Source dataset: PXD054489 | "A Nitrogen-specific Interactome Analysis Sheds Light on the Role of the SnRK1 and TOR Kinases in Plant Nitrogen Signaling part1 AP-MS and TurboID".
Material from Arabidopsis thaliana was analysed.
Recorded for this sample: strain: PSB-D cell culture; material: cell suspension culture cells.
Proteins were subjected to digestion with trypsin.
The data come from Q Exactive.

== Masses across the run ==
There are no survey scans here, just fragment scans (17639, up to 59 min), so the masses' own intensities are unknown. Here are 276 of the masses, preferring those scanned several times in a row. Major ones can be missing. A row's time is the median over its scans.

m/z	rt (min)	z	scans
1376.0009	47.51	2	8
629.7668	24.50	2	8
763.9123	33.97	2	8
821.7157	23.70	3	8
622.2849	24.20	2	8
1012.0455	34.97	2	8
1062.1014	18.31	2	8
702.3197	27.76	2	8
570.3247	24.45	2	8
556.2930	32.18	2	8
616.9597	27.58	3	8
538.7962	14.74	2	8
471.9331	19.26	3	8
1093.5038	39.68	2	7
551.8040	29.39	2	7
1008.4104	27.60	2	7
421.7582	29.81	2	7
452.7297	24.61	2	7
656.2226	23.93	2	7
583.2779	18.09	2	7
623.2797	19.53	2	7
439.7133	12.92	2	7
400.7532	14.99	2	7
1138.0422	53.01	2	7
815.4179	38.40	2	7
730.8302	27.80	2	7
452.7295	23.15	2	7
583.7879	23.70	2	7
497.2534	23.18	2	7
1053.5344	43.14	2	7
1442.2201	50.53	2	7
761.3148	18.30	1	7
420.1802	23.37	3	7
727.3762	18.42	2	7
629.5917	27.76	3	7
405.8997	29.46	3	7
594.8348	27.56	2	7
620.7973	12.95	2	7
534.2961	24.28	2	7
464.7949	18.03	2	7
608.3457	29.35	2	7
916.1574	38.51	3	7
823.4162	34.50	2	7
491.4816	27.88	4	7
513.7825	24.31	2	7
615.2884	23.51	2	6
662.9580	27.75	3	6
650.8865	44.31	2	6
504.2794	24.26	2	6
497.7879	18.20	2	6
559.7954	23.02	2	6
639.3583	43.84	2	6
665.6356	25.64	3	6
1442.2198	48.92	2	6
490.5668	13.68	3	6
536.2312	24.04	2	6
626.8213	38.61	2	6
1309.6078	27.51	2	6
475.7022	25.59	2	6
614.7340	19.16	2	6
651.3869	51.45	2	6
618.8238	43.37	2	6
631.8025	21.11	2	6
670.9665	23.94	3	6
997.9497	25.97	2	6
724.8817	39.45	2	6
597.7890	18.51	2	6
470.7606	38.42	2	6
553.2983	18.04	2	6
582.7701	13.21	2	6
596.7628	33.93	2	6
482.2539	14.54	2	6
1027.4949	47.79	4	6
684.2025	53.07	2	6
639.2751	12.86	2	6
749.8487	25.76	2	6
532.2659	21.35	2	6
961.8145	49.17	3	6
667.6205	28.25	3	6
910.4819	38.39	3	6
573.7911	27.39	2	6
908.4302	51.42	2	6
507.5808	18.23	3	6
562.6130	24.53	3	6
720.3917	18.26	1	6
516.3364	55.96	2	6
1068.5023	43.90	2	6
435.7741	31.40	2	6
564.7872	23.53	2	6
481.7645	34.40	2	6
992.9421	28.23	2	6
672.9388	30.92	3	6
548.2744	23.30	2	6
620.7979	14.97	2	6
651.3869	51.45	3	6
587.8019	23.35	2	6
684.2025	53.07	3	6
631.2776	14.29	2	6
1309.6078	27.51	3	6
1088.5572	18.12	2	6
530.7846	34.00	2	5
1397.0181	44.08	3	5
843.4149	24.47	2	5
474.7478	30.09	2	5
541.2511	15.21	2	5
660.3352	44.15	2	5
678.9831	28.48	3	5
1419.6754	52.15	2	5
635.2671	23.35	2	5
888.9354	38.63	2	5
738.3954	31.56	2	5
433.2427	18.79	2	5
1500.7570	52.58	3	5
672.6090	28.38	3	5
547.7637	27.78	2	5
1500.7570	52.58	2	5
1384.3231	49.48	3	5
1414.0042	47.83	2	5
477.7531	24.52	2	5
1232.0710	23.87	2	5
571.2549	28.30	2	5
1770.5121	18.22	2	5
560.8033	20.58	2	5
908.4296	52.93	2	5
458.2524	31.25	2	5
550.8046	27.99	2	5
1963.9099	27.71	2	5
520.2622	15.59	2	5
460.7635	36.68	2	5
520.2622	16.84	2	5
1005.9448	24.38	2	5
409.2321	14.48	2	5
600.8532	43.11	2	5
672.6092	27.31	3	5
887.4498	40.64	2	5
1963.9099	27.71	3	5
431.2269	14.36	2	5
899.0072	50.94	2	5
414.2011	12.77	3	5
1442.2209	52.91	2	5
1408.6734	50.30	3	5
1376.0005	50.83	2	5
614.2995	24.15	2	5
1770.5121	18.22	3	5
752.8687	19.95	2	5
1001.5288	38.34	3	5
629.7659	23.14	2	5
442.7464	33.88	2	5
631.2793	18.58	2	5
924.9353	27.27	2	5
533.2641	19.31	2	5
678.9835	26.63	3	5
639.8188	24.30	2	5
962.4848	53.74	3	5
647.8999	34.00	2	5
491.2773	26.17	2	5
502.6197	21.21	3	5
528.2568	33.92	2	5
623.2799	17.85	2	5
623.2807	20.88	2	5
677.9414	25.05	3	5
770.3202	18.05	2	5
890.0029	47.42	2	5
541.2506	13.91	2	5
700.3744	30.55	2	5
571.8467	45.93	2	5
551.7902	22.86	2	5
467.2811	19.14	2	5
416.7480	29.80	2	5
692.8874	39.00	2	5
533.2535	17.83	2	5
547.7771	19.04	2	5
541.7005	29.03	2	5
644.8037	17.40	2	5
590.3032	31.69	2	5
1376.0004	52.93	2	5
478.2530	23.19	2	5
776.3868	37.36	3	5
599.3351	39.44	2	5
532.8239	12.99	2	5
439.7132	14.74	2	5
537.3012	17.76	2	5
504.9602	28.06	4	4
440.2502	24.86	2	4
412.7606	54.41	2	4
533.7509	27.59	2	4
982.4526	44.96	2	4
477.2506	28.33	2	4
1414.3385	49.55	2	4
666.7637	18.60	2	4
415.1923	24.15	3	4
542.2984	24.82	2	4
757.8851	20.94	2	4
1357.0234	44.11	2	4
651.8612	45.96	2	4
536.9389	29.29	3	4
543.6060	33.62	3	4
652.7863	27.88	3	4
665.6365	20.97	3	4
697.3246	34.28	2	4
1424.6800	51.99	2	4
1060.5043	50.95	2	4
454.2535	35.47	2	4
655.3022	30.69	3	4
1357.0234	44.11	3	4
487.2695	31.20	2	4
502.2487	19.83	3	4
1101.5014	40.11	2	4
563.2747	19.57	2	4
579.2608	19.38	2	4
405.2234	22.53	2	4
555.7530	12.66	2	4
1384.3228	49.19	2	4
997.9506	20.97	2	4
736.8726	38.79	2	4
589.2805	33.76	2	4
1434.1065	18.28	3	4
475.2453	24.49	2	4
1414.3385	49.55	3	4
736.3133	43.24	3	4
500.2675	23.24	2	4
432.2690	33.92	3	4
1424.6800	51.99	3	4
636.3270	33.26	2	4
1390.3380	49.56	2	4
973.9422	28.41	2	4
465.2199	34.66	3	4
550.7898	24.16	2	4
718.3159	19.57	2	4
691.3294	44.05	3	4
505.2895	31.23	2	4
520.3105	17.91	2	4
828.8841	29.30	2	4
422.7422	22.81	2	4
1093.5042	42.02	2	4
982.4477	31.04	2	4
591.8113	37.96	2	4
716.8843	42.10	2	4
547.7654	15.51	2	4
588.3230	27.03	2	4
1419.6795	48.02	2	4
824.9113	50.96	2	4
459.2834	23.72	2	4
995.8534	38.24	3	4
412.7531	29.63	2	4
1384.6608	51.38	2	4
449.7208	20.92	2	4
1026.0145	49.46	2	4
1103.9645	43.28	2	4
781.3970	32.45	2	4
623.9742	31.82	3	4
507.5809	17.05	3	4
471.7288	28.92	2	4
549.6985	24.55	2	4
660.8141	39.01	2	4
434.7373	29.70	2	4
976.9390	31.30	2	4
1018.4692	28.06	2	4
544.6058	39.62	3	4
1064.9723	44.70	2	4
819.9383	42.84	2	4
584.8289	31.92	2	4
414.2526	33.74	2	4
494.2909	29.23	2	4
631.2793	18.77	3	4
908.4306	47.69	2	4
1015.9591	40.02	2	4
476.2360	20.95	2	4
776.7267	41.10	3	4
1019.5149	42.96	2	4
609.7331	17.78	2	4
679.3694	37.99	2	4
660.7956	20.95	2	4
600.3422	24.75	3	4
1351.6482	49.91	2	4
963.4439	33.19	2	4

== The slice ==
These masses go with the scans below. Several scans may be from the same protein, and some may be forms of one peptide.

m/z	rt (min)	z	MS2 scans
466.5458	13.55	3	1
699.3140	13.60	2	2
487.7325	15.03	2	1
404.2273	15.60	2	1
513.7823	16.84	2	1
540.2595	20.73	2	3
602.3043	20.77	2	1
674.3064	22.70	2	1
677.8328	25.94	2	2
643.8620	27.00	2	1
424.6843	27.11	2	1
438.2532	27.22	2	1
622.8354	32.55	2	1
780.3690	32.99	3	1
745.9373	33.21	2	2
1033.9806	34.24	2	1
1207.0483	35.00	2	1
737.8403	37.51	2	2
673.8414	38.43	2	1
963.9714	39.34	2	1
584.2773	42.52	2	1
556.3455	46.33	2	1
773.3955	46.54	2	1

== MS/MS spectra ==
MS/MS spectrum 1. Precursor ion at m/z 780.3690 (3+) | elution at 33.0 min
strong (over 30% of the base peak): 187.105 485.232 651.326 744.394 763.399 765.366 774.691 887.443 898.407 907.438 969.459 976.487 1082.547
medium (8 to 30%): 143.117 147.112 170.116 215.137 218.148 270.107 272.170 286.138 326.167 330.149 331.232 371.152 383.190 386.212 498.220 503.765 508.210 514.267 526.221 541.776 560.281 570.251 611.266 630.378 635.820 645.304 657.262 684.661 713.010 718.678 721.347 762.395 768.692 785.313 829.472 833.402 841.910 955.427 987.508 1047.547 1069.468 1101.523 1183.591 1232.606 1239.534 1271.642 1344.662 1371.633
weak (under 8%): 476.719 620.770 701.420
What each peak is: y2 (272.170), y3 (386.212), y4 (514.267), y5 (651.326), y5^2 (326.167), y6 (765.366), y6^2 (383.190), y8 (969.459), y8^2 (485.232), y9 (1082.547), y9^2 (541.776), y10 (1183.591), y11^2 (635.820), y13^2 (721.347), y15^2 (841.910), y16^2 (907.438), y18^3 (684.661), b5 (526.221), b6 (657.262), b7 (785.313), b8 (898.407), b9 (955.427), b10 (1069.468), y8-NH3^2 (476.719), y15-NH3^2 (833.402), b3-H2O (270.107), b4-H2O (371.152), b5-H2O (508.210), b12-H2O (1239.534), b12-NH3^2 (620.770), parent-NH3^3 (774.691), internal-TL (215.137)
Candidate: DATTHMQIGNSTLGFNHQNPR (confidence 99%)

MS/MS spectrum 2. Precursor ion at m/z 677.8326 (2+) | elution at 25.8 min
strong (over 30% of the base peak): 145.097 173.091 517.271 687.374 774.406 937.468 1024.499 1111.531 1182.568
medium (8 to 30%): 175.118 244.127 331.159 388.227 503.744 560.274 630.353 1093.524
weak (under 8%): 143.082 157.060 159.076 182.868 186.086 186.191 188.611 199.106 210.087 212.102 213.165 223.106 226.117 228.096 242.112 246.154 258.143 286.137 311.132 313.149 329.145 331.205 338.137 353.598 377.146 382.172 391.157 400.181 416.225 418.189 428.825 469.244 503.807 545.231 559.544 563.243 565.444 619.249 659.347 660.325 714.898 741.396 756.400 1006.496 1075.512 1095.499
What each peak is: y1 (175.118), y3 (331.205), y4 (388.227), y5 (517.271), y6 (630.353), y7 (687.374), y8 (774.406), y9 (937.468), y10 (1024.499), y11 (1111.531), y12 (1182.568), b2 (173.091), b3 (244.127), b4 (331.159), b5 (418.189), y8-H2O (756.400), y10-H2O (1006.496), y10-H2O^2 (503.744), y11-H2O (1093.524), b3-H2O (226.117), b4-H2O (313.149), b5-H2O (400.181), b6-H2O (563.243), a2 (145.097), internal-AA (143.082), internal-AS (159.076), internal-SGI (258.143)
Candidate: TAASSYSGIEGGVR (confidence 99%)

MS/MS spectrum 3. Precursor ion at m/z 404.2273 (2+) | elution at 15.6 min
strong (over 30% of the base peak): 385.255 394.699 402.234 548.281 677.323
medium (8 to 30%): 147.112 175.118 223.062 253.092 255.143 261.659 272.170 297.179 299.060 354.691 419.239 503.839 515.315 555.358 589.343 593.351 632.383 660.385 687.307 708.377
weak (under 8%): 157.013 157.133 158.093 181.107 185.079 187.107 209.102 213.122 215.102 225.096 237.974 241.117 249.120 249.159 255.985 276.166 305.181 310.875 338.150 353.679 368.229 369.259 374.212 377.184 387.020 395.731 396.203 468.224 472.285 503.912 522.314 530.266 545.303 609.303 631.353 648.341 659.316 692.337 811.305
What each peak is: y1 (175.118), y3 (385.255), y4 (522.314), y4^2 (261.659), y5 (593.351), y5^2 (297.179), y6 (708.377), y6^2 (354.691), b2 (215.102), y1-NH3 (158.093), y3-NH3 (368.229), a2 (187.107), internal-AHPI (419.239)
Candidate: VDAHPIR (confidence 70%); or VDAHPLR (confidence 25%)

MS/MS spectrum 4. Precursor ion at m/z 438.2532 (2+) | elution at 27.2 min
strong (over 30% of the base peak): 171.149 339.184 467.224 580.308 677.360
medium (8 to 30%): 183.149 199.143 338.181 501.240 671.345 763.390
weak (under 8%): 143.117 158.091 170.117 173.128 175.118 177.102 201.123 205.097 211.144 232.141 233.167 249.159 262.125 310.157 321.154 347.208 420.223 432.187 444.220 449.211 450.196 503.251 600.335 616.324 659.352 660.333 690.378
What each peak is: y1 (175.118), y2 (338.181), y3 (467.224), y4 (580.308), y5 (677.360), y5^2 (339.184), b2 (199.143), y1-NH3 (158.091), y2-NH3 (321.154), y3-H2O (449.211), y3-NH3 (450.196), y5-H2O (659.352), y5-NH3 (660.333), a2 (171.149), internal-PI-CO (183.149), internal-PI (211.144), internal-PIEY (503.251)
Candidate: VVPIEYR (confidence 99%)

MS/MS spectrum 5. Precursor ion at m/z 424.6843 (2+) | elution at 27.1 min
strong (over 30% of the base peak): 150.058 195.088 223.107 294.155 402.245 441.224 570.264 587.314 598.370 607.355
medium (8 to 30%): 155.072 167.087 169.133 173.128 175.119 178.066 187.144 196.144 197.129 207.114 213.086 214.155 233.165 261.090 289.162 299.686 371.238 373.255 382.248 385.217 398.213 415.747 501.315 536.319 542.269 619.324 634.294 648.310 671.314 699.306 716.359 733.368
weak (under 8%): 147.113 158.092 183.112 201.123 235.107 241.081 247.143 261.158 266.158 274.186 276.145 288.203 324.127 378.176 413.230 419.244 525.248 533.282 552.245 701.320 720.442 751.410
What each peak is: y1 (150.058), b2 (195.088), b3 (294.155), b4 (441.224), b5 (570.264), b6 (699.306), y2-H2O (261.090), b3-H2O (276.145), a3 (266.158), a4 (413.230), a5 (542.269), a6 (671.314)
Candidate: GHVFEEM (confidence 95%)

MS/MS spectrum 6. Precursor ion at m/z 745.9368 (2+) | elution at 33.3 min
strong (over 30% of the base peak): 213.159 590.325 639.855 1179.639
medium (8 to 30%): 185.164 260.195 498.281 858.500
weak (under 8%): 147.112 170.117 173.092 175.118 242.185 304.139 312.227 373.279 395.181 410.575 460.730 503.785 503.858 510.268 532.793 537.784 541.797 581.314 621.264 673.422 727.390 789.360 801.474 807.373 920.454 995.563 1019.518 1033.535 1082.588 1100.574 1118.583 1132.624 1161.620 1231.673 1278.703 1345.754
What each peak is: y1 (147.112), y2 (260.195), y3 (373.279), y6 (673.422), y7 (801.474), y8 (858.500), y9 (995.563), y9^2 (498.281), y10 (1082.588), y10^2 (541.797), y11 (1179.639), y11^2 (590.325), y12 (1278.703), y12^2 (639.855), b2 (213.159), b3 (312.227), b10 (1019.518), b10^2 (510.268), b11 (1118.583), b12 (1231.673), y2-H2O (242.185), y10-H2O^2 (532.793), y11-H2O (1161.620), y11-H2O^2 (581.314), b11-H2O (1100.574), a2 (185.164)
Candidate: LVVPSHGQNSVLLK (confidence 99%)

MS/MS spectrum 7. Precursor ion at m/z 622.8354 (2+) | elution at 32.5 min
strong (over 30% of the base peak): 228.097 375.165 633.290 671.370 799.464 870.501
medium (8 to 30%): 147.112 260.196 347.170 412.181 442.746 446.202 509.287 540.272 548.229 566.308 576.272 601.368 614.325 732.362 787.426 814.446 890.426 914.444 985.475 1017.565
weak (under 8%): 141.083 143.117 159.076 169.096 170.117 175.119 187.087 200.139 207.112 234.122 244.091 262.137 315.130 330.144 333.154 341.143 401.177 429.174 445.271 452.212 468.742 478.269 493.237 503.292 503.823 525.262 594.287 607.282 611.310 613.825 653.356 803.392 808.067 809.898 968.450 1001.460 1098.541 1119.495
What each peak is: y1 (147.112), y2 (260.196), y4 (445.271), y6 (671.370), y7 (799.464), y8 (870.501), y9 (1017.565), y9^2 (509.287), y10^2 (566.308), b2 (228.097), b3 (375.165), b4 (446.202), b9 (985.475), b9^2 (493.237), y6-H2O (653.356), b4-NH3 (429.174), b9-NH3 (968.450), a3 (347.170), parent-H2O^2 (613.825), parent-NH3^2 (614.325), internal-AK (200.139), internal-EN (244.091), internal-ENA (315.130), internal-NFA (333.154), internal-PEN (341.143), internal-PENA (412.181), internal-PENAL (525.262)
Candidate: [Acetyl]-ANFAKPENALK (confidence 99%)

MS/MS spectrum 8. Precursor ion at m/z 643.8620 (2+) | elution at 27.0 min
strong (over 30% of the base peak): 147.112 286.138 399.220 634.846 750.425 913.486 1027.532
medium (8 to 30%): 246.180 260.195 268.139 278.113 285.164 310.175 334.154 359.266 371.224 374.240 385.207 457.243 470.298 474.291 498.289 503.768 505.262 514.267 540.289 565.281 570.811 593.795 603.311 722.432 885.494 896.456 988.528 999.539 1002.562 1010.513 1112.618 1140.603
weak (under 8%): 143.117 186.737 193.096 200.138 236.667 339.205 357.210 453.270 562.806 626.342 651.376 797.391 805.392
What each peak is: y1 (147.112), y2 (260.195), y3 (374.240), y9 (1002.562), b2 (285.164), b5 (540.289), b7 (750.425), b8 (913.486), b8^2 (457.243), b9 (1027.532), b9^2 (514.267), b10 (1140.603), b10^2 (570.811), y3-NH3 (357.210), b2-NH3 (268.139), b6-H2O^2 (310.175), b8-NH3 (896.456), b9-NH3 (1010.513), b9-H2O^2 (505.262), a7 (722.432), a8 (885.494), a9 (999.539), a10 (1112.618), internal-YN (278.113)
Candidate: QRPGTPLYNIK (confidence 99%)

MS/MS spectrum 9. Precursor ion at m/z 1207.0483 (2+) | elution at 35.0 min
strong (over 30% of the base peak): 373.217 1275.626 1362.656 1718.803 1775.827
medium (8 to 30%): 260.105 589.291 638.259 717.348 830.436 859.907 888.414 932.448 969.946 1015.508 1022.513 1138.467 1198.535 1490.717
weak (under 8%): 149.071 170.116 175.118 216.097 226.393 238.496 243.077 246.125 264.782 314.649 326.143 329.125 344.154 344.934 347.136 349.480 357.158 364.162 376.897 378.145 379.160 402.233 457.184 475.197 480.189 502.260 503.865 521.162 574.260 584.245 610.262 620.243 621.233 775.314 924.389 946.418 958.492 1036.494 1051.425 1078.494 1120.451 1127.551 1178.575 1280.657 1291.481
What each peak is: y1 (175.118), y3 (373.217), y4 (502.260), y5 (589.291), y6 (717.348), y7 (830.436), y8 (958.492), y9 (1015.508), y10 (1178.575), y11 (1275.626), y12 (1362.656), y13 (1490.717), y15 (1718.803), y15^2 (859.907), y16 (1775.827), y16^2 (888.414), y17^2 (969.946), b2 (260.105), b3 (347.136), b4 (475.197), b5 (638.259), b9 (1051.425), b10 (1138.467), b2-NH3 (243.077), b3-H2O (329.125), b4-H2O (457.184), b5-H2O (620.243), b5-NH3 (621.233), b10-H2O (1120.451), a5 (610.262), parent-NH3^2 (1198.535), internal-QS (216.097), internal-QSQ-H2O (326.143), internal-QSQ (344.154), internal-PMQ (357.158), internal-SQY (379.160)
Candidate: MQSQYGPMQSPYGQLQSEPTR (confidence 99%)

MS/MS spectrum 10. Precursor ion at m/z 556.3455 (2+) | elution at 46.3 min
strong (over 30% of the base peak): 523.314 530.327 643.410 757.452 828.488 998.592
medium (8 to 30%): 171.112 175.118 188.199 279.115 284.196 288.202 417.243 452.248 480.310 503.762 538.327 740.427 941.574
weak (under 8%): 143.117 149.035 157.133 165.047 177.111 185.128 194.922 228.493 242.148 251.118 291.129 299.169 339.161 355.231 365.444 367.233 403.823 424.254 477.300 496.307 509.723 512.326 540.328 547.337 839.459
What each peak is: y1 (175.118), y2 (288.202), y3 (417.243), y4 (530.327), y5 (643.410), y6 (757.452), y7 (828.488), y8 (941.574), y9 (998.592), b2 (171.112), b3 (284.196), b4 (355.231), y6-NH3 (740.427), b5-NH3 (452.248), a2 (143.117), parent-H2O^2 (547.337), internal-LA-CO (157.133), internal-LA (185.128), internal-GLA (242.148), internal-LAN (299.169)
Candidate: LGLANLLELR (confidence 99%)

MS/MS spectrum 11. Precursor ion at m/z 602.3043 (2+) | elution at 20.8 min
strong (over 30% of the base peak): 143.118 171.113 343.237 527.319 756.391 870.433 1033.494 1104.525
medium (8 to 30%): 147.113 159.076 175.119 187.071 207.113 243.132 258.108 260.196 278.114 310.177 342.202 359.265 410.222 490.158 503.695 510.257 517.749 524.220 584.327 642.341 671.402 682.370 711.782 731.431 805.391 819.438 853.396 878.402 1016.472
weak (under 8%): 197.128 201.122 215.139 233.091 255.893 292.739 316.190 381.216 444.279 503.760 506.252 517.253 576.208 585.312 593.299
What each peak is: y1 (147.113), y3 (343.237), y5 (527.319), y6 (642.341), y7 (756.391), y8 (870.433), y9 (1033.494), y9^2 (517.253), y10 (1104.525), b2 (171.113), y8-NH3 (853.396), y9-NH3 (1016.472), a2 (143.118), parent-H2O^2 (593.299), internal-PV (197.128), internal-YN (278.114), internal-PSPV (381.216)
Candidate: VAYNNDPSPVK (confidence 99%)

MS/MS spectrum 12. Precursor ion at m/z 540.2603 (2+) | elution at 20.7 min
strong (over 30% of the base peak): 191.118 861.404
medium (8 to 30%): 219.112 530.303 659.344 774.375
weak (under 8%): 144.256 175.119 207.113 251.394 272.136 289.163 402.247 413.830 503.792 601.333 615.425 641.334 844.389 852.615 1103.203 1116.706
What each peak is: y1 (175.119), y2 (289.163), y3 (402.247), y4 (530.303), y5 (659.344), y6 (774.375), y7 (861.404), b2 (219.112), y2-NH3 (272.136), y5-H2O (641.334), y7-NH3 (844.389), a2 (191.118)
Candidate: AFSDEQINR (confidence 99%)

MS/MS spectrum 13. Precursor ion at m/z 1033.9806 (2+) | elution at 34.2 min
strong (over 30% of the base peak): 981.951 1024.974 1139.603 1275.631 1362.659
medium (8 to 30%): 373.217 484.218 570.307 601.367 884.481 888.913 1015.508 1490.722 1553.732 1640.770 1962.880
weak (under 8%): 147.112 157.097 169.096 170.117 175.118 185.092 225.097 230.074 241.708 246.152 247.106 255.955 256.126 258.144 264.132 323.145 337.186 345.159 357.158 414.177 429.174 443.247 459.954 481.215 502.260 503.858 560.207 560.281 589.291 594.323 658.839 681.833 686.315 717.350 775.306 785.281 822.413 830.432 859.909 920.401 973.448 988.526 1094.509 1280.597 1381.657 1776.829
Compared with scan 9, the neutral mass is about 346.14 Da lighter. Recurring here: scan 9's y5, y6, y7, y9, y11, y12, y13 and y15^2.
What each peak is: y1 (175.118), y3 (373.217), y4 (502.260), y5 (589.291), y6 (717.350), y7 (830.432), y9 (1015.508), y11 (1275.631), y12 (1362.659), y12^2 (681.833), y13 (1490.722), y15^2 (859.909), b4-NH3 (429.174), b7-NH3 (775.306), a2 (264.132), parent-H2O^2 (1024.974), internal-PMQ (357.158), internal-GPMQ (414.177)
Candidate: QYGPMQSPYGQLQSEPTR (confidence 99%)

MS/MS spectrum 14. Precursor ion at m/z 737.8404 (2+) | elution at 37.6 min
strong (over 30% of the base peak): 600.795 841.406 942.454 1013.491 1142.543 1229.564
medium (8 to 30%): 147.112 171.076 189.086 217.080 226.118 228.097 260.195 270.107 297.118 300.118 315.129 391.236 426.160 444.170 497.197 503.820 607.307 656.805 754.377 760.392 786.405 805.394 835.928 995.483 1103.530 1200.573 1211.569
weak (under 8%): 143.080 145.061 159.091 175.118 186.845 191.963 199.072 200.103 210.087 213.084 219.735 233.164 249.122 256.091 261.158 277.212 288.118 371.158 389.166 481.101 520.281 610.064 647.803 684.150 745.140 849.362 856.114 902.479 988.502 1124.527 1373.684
What each peak is: y1 (147.112), y2 (260.195), y3 (391.236), y4 (520.281), y5 (607.307), y6 (754.377), y7 (841.406), y8 (942.454), y9 (1013.491), y10 (1142.543), y11 (1229.564), b2 (145.061), y9-H2O (995.483), y10-H2O (1124.527), y12-H2O^2 (656.805), b3-H2O (228.097), b4-H2O (315.129), b5-H2O (444.170), internal-ST-H2O (171.076), internal-ST (189.086), internal-SE-H2O (199.072), internal-SE (217.080), internal-SEA-H2O (270.107), internal-SEA (288.118), internal-TSEA (389.166)
Candidate: GSTSEATSFSEMLK (confidence 99%)

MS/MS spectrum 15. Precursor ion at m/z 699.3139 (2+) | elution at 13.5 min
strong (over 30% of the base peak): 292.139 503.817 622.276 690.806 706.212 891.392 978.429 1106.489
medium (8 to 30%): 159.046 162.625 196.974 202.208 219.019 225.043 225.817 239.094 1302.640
What each peak is: y10 (1106.489), y11^2 (622.276), b3 (292.139), b9 (891.392), b10 (978.429), parent-NH3^2 (690.806)
Candidate: PGHQSAESPSMNR (confidence 90%)

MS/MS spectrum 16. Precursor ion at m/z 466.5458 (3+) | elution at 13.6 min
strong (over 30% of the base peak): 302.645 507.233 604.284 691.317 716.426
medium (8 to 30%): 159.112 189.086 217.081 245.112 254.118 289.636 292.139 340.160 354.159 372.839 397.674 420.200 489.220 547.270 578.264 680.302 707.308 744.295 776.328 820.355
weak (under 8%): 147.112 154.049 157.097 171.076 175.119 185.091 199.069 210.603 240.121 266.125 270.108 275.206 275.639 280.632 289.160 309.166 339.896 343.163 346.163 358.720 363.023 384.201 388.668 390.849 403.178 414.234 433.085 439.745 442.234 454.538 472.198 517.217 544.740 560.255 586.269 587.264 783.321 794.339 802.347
What each peak is: y1 (175.119), y2 (289.160), y5 (604.284), y5^2 (302.645), y6 (691.317), y6^2 (346.163), y7 (820.355), b3 (292.139), b4 (420.200), b4^2 (210.603), b5 (507.233), b5^2 (254.118), b6 (578.264), b6^2 (289.636), b7 (707.308), b7^2 (354.159), b8 (794.339), b8^2 (397.674), y5-H2O (586.269), y5-NH3 (587.264), y7-H2O (802.347), y10-H2O^2 (544.740), b5-H2O (489.220), b5-H2O^2 (245.112), b6-H2O (560.255), b6-H2O^2 (280.632), b8-H2O (776.328), b8-H2O^2 (388.668), internal-SP-CO (157.097), internal-SP (185.091), internal-ES-CO (189.086), internal-ES-H2O (199.069), internal-ES (217.081), internal-HQ (266.125)
Candidate: PGHQSAESPSMNR (confidence 99%)

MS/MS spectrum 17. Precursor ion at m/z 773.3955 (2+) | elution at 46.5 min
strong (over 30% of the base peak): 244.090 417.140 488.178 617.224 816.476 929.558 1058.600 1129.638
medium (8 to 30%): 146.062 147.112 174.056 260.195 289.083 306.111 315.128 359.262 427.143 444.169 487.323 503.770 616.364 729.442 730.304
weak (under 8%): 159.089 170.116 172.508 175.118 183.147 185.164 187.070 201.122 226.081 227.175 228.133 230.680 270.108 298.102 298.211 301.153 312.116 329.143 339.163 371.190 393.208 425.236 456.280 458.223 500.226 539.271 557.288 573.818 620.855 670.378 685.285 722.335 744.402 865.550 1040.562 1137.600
What each peak is: y1 (147.112), y2 (260.195), y3 (359.262), y4 (487.323), y5 (616.364), y6 (729.442), y7 (816.476), y8 (929.558), y9 (1058.600), y10 (1129.638), b1 (174.056), b2 (289.083), b3 (417.140), b4 (488.178), b5 (617.224), b6 (730.304), y8-H2O^2 (456.280), a1 (146.062), internal-LS (201.122), internal-QV (228.133), internal-DQ (244.090), internal-DQA (315.128), internal-QAE (329.143), internal-IEQ (371.190), internal-DQAE (444.169), internal-SIEQ (458.223)
Candidate: [Acetyl]-MDQAELSIEQVLK (confidence 99%)

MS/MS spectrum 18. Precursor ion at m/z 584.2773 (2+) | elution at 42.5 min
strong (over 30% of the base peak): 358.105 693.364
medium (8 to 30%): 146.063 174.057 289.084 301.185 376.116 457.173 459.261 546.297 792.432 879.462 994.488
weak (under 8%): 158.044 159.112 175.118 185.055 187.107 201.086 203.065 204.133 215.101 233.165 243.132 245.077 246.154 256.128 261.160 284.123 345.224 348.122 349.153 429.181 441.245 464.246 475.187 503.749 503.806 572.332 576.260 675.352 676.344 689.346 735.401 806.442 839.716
What each peak is: y1 (175.118), y2 (246.154), y3 (345.224), y4 (459.261), y5 (546.297), y6 (693.364), y7 (792.432), y8 (879.462), y9 (994.488), b1 (174.057), b2 (289.084), b3 (376.116), b4 (475.187), y6-H2O (675.352), y6-NH3 (676.344), b3-H2O (358.105), b4-H2O (457.173), a1 (146.063), a3 (348.122), internal-SV-CO (159.112), internal-DS-H2O (185.055), internal-SV (187.107), internal-DS (203.065)
Candidate: [Acetyl]-MDSVFSNVAR (confidence 99%)

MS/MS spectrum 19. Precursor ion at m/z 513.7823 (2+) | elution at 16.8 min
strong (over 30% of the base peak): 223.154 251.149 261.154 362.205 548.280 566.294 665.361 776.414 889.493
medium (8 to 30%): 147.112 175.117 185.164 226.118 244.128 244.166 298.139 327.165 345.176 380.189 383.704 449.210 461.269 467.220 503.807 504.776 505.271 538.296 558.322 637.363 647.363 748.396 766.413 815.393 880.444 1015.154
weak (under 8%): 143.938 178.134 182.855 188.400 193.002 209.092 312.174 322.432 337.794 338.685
What each peak is: y1 (147.112), y2 (261.154), y3 (362.205), y4 (461.269), y6 (647.363), b3 (380.189), b4 (467.220), b5 (566.294), b6 (665.361), b7 (766.413), b7^2 (383.704), b8 (880.444), y2-NH3 (244.128), y3-NH3 (345.176), b4-H2O (449.210), b5-H2O (548.280), b7-H2O (748.396), a5 (538.296), a6 (637.363), parent-H2O^2 (504.776), parent-NH3^2 (505.271), internal-IH-CO (223.154), internal-IH (251.149)
Candidate: EIHSVVTNK (confidence 65%); or EIHVSVTNK (confidence 10%)

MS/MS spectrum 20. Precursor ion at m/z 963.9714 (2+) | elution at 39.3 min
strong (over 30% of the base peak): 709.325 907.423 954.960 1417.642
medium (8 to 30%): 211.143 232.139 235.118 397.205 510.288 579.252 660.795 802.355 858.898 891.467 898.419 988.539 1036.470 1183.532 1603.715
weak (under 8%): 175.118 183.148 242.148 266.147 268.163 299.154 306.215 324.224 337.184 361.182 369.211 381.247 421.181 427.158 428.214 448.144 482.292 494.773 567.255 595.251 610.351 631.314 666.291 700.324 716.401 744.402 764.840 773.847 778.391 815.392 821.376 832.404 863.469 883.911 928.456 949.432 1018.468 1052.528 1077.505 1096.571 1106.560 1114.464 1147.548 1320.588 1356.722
What each peak is: y1 (175.118), y2 (232.139), y3 (361.182), y5 (579.252), y7 (821.376), y8 (949.432), y9 (1036.470), y10 (1183.532), y11 (1320.588), y11^2 (660.795), y12 (1417.642), y12^2 (709.325), y13^2 (773.847), y14 (1603.715), y14^2 (802.355), y15^2 (858.898), y16^2 (907.423), b2 (211.143), b3 (324.224), b4 (381.247), b5 (510.288), b7 (744.402), b8 (891.467), b10 (1106.560), y12-H2O^2 (700.324), y13-H2O^2 (764.840), y16-H2O^2 (898.419), b3-H2O (306.215), a2 (183.148), a5 (482.292), a7 (716.401), a8 (863.469), parent-H2O^2 (954.960), internal-PH (235.118), internal-QL (242.148), internal-PIG (268.163), internal-PIGE (397.205), internal-GEPH (421.181), internal-PIGEPH (631.314)
Candidate: IPIGEPHFSQLESMEGR (confidence 99%)

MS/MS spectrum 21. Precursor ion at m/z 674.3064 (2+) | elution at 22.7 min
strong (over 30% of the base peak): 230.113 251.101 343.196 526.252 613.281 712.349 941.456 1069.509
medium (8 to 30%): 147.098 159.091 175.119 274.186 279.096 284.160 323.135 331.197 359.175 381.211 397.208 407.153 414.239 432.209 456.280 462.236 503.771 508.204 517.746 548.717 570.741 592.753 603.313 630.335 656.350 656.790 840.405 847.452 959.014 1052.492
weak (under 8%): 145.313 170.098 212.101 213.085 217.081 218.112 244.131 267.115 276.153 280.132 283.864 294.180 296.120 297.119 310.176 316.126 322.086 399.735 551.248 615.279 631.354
What each peak is: y2 (310.176), y3 (397.208), y4 (526.252), y5 (613.281), y6 (712.349), y7 (840.405), y8 (941.456), y9 (1069.509), b2 (279.096), b3 (407.153), b4 (508.204), y9-NH3 (1052.492), a2 (251.101), internal-QT-H2O (212.101), internal-SE (217.081), internal-QT (230.113)
Candidate: DYQTQVSESYK (confidence 99%)

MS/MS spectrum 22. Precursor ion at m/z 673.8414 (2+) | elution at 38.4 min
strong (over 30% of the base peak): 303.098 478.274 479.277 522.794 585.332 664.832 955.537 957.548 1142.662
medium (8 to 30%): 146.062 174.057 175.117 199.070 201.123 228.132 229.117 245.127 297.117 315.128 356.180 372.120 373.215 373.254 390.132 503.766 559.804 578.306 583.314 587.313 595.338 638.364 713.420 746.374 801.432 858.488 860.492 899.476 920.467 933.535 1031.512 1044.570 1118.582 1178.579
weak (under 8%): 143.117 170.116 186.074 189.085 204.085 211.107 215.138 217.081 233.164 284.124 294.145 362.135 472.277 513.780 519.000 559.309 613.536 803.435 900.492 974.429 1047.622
What each peak is: y1 (175.117), y3 (373.254), y5 (585.332), y6 (713.420), y7 (860.492), y8 (957.548), y8^2 (479.277), y9 (1044.570), y9^2 (522.794), y10^2 (587.313), b1 (174.057), b2 (303.098), b3 (390.132), b8 (974.429), y9-H2O^2 (513.780), y10-H2O^2 (578.306), b3-H2O (372.120), a1 (146.062), a3 (362.135), parent-H2O^2 (664.832), internal-ES-CO (189.085), internal-ES-H2O (199.070), internal-ES (217.081), internal-PF (245.127)
Candidate: [Acetyl]-MESPFKPDVVR (confidence 99%)

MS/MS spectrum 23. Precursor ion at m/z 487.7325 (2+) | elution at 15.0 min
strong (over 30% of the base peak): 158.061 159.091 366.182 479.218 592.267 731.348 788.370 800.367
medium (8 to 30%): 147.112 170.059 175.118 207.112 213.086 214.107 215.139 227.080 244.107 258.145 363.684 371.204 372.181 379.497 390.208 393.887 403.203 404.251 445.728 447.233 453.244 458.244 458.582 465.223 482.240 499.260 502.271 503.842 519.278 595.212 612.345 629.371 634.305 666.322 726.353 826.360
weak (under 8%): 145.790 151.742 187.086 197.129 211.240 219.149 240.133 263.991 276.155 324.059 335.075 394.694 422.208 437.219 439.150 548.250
What each peak is: y1 (147.112), y2 (276.155), y3 (404.251), y4 (519.278), y5 (634.305), y6 (731.348), y6^2 (366.182), y7 (788.370), y7^2 (394.694), b2 (244.107), y2-H2O (258.145), parent-NH3^2 (479.218), internal-PD (213.086), imm(W) (159.091)
Candidate: WGPDDKEK (confidence 99%)

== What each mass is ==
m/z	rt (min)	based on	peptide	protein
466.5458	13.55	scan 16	PGHQSAESPSMNR	GYF domain-containing protein (F4I983)
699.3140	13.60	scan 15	PGHQSAESPSMNR	GYF domain-containing protein (F4I983)
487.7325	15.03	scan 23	WGPDDKEK	GYF domain-containing protein (F4I983)
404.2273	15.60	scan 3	VDAHPIR (I or L uncertain)	LOS1
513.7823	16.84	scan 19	EIHSVVTNK (uncertain)	-
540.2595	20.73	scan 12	AFSDEQINR	GYF domain-containing protein (F4I983)
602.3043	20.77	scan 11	VAYNNDPSPVK	ASP2
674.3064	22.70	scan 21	DYQTQVSESYK	hypothetical protein (A0A7G2EA08)
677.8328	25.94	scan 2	TAASSYSGIEGGVR	GYF domain-containing protein (F4I983)
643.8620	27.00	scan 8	QRPGTPLYNIK	LOS1
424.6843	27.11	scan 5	GHVFEEM	LOS1
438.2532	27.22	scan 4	VVPIEYR	60S ribosomal export protein NMD3 (A0A7G2EB84)
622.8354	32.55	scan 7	[Acetyl]-ANFAKPENALK	TIF3A1
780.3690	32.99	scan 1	DATTHMQIGNSTLGFNHQNPR	GYF domain-containing protein (F4I983)
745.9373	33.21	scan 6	LVVPSHGQNSVLLK	GYF domain-containing protein (F4I983)
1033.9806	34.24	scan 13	QYGPMQSPYGQLQSEPTR	GYF domain-containing protein (F4I983)
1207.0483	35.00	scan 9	MQSQYGPMQSPYGQLQSEPTR	GYF domain-containing protein (F4I983)
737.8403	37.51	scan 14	GSTSEATSFSEMLK	GYF domain-containing protein (F4I983)
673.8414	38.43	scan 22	[Acetyl]-MESPFKPDVVR	2,4-dienoyl-CoA reductase [(3E)-enoyl-CoA-producing] (A0A5S9XBH8)
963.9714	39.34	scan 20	IPIGEPHFSQLESMEGR	GYF domain-containing protein (F4I983)
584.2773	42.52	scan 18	[Acetyl]-MDSVFSNVAR	ASP2
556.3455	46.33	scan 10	LGLANLLELR	PANK2
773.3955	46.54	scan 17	[Acetyl]-MDQAELSIEQVLK	VHA-H

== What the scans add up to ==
- Scans 1, 2, 6, 9, 12, 13, 14, 15, 16, 20 and 23: 10 peptides of GYF domain-containing protein (At1g24300, F4I983). These scans cover residues 158-165, 932-952, 1084-1121, 1186-1198, 1237-1245, 1363-1376, 1401-1414 and 1424-1437 of its 1495 residues.
- Scans 3, 5 and 8: 3 peptides of Elongation factor 2 (LOS1, Q9ASR1). These scans cover residues 473-479 and 753-770 of its 843 residues.
- Scans 11 and 18: 2 peptides of Aspartate aminotransferase, cytoplasmic isozyme 1 (ASP2, P46645). These scans cover residues 1-10 and 21-31 of its 405 residues.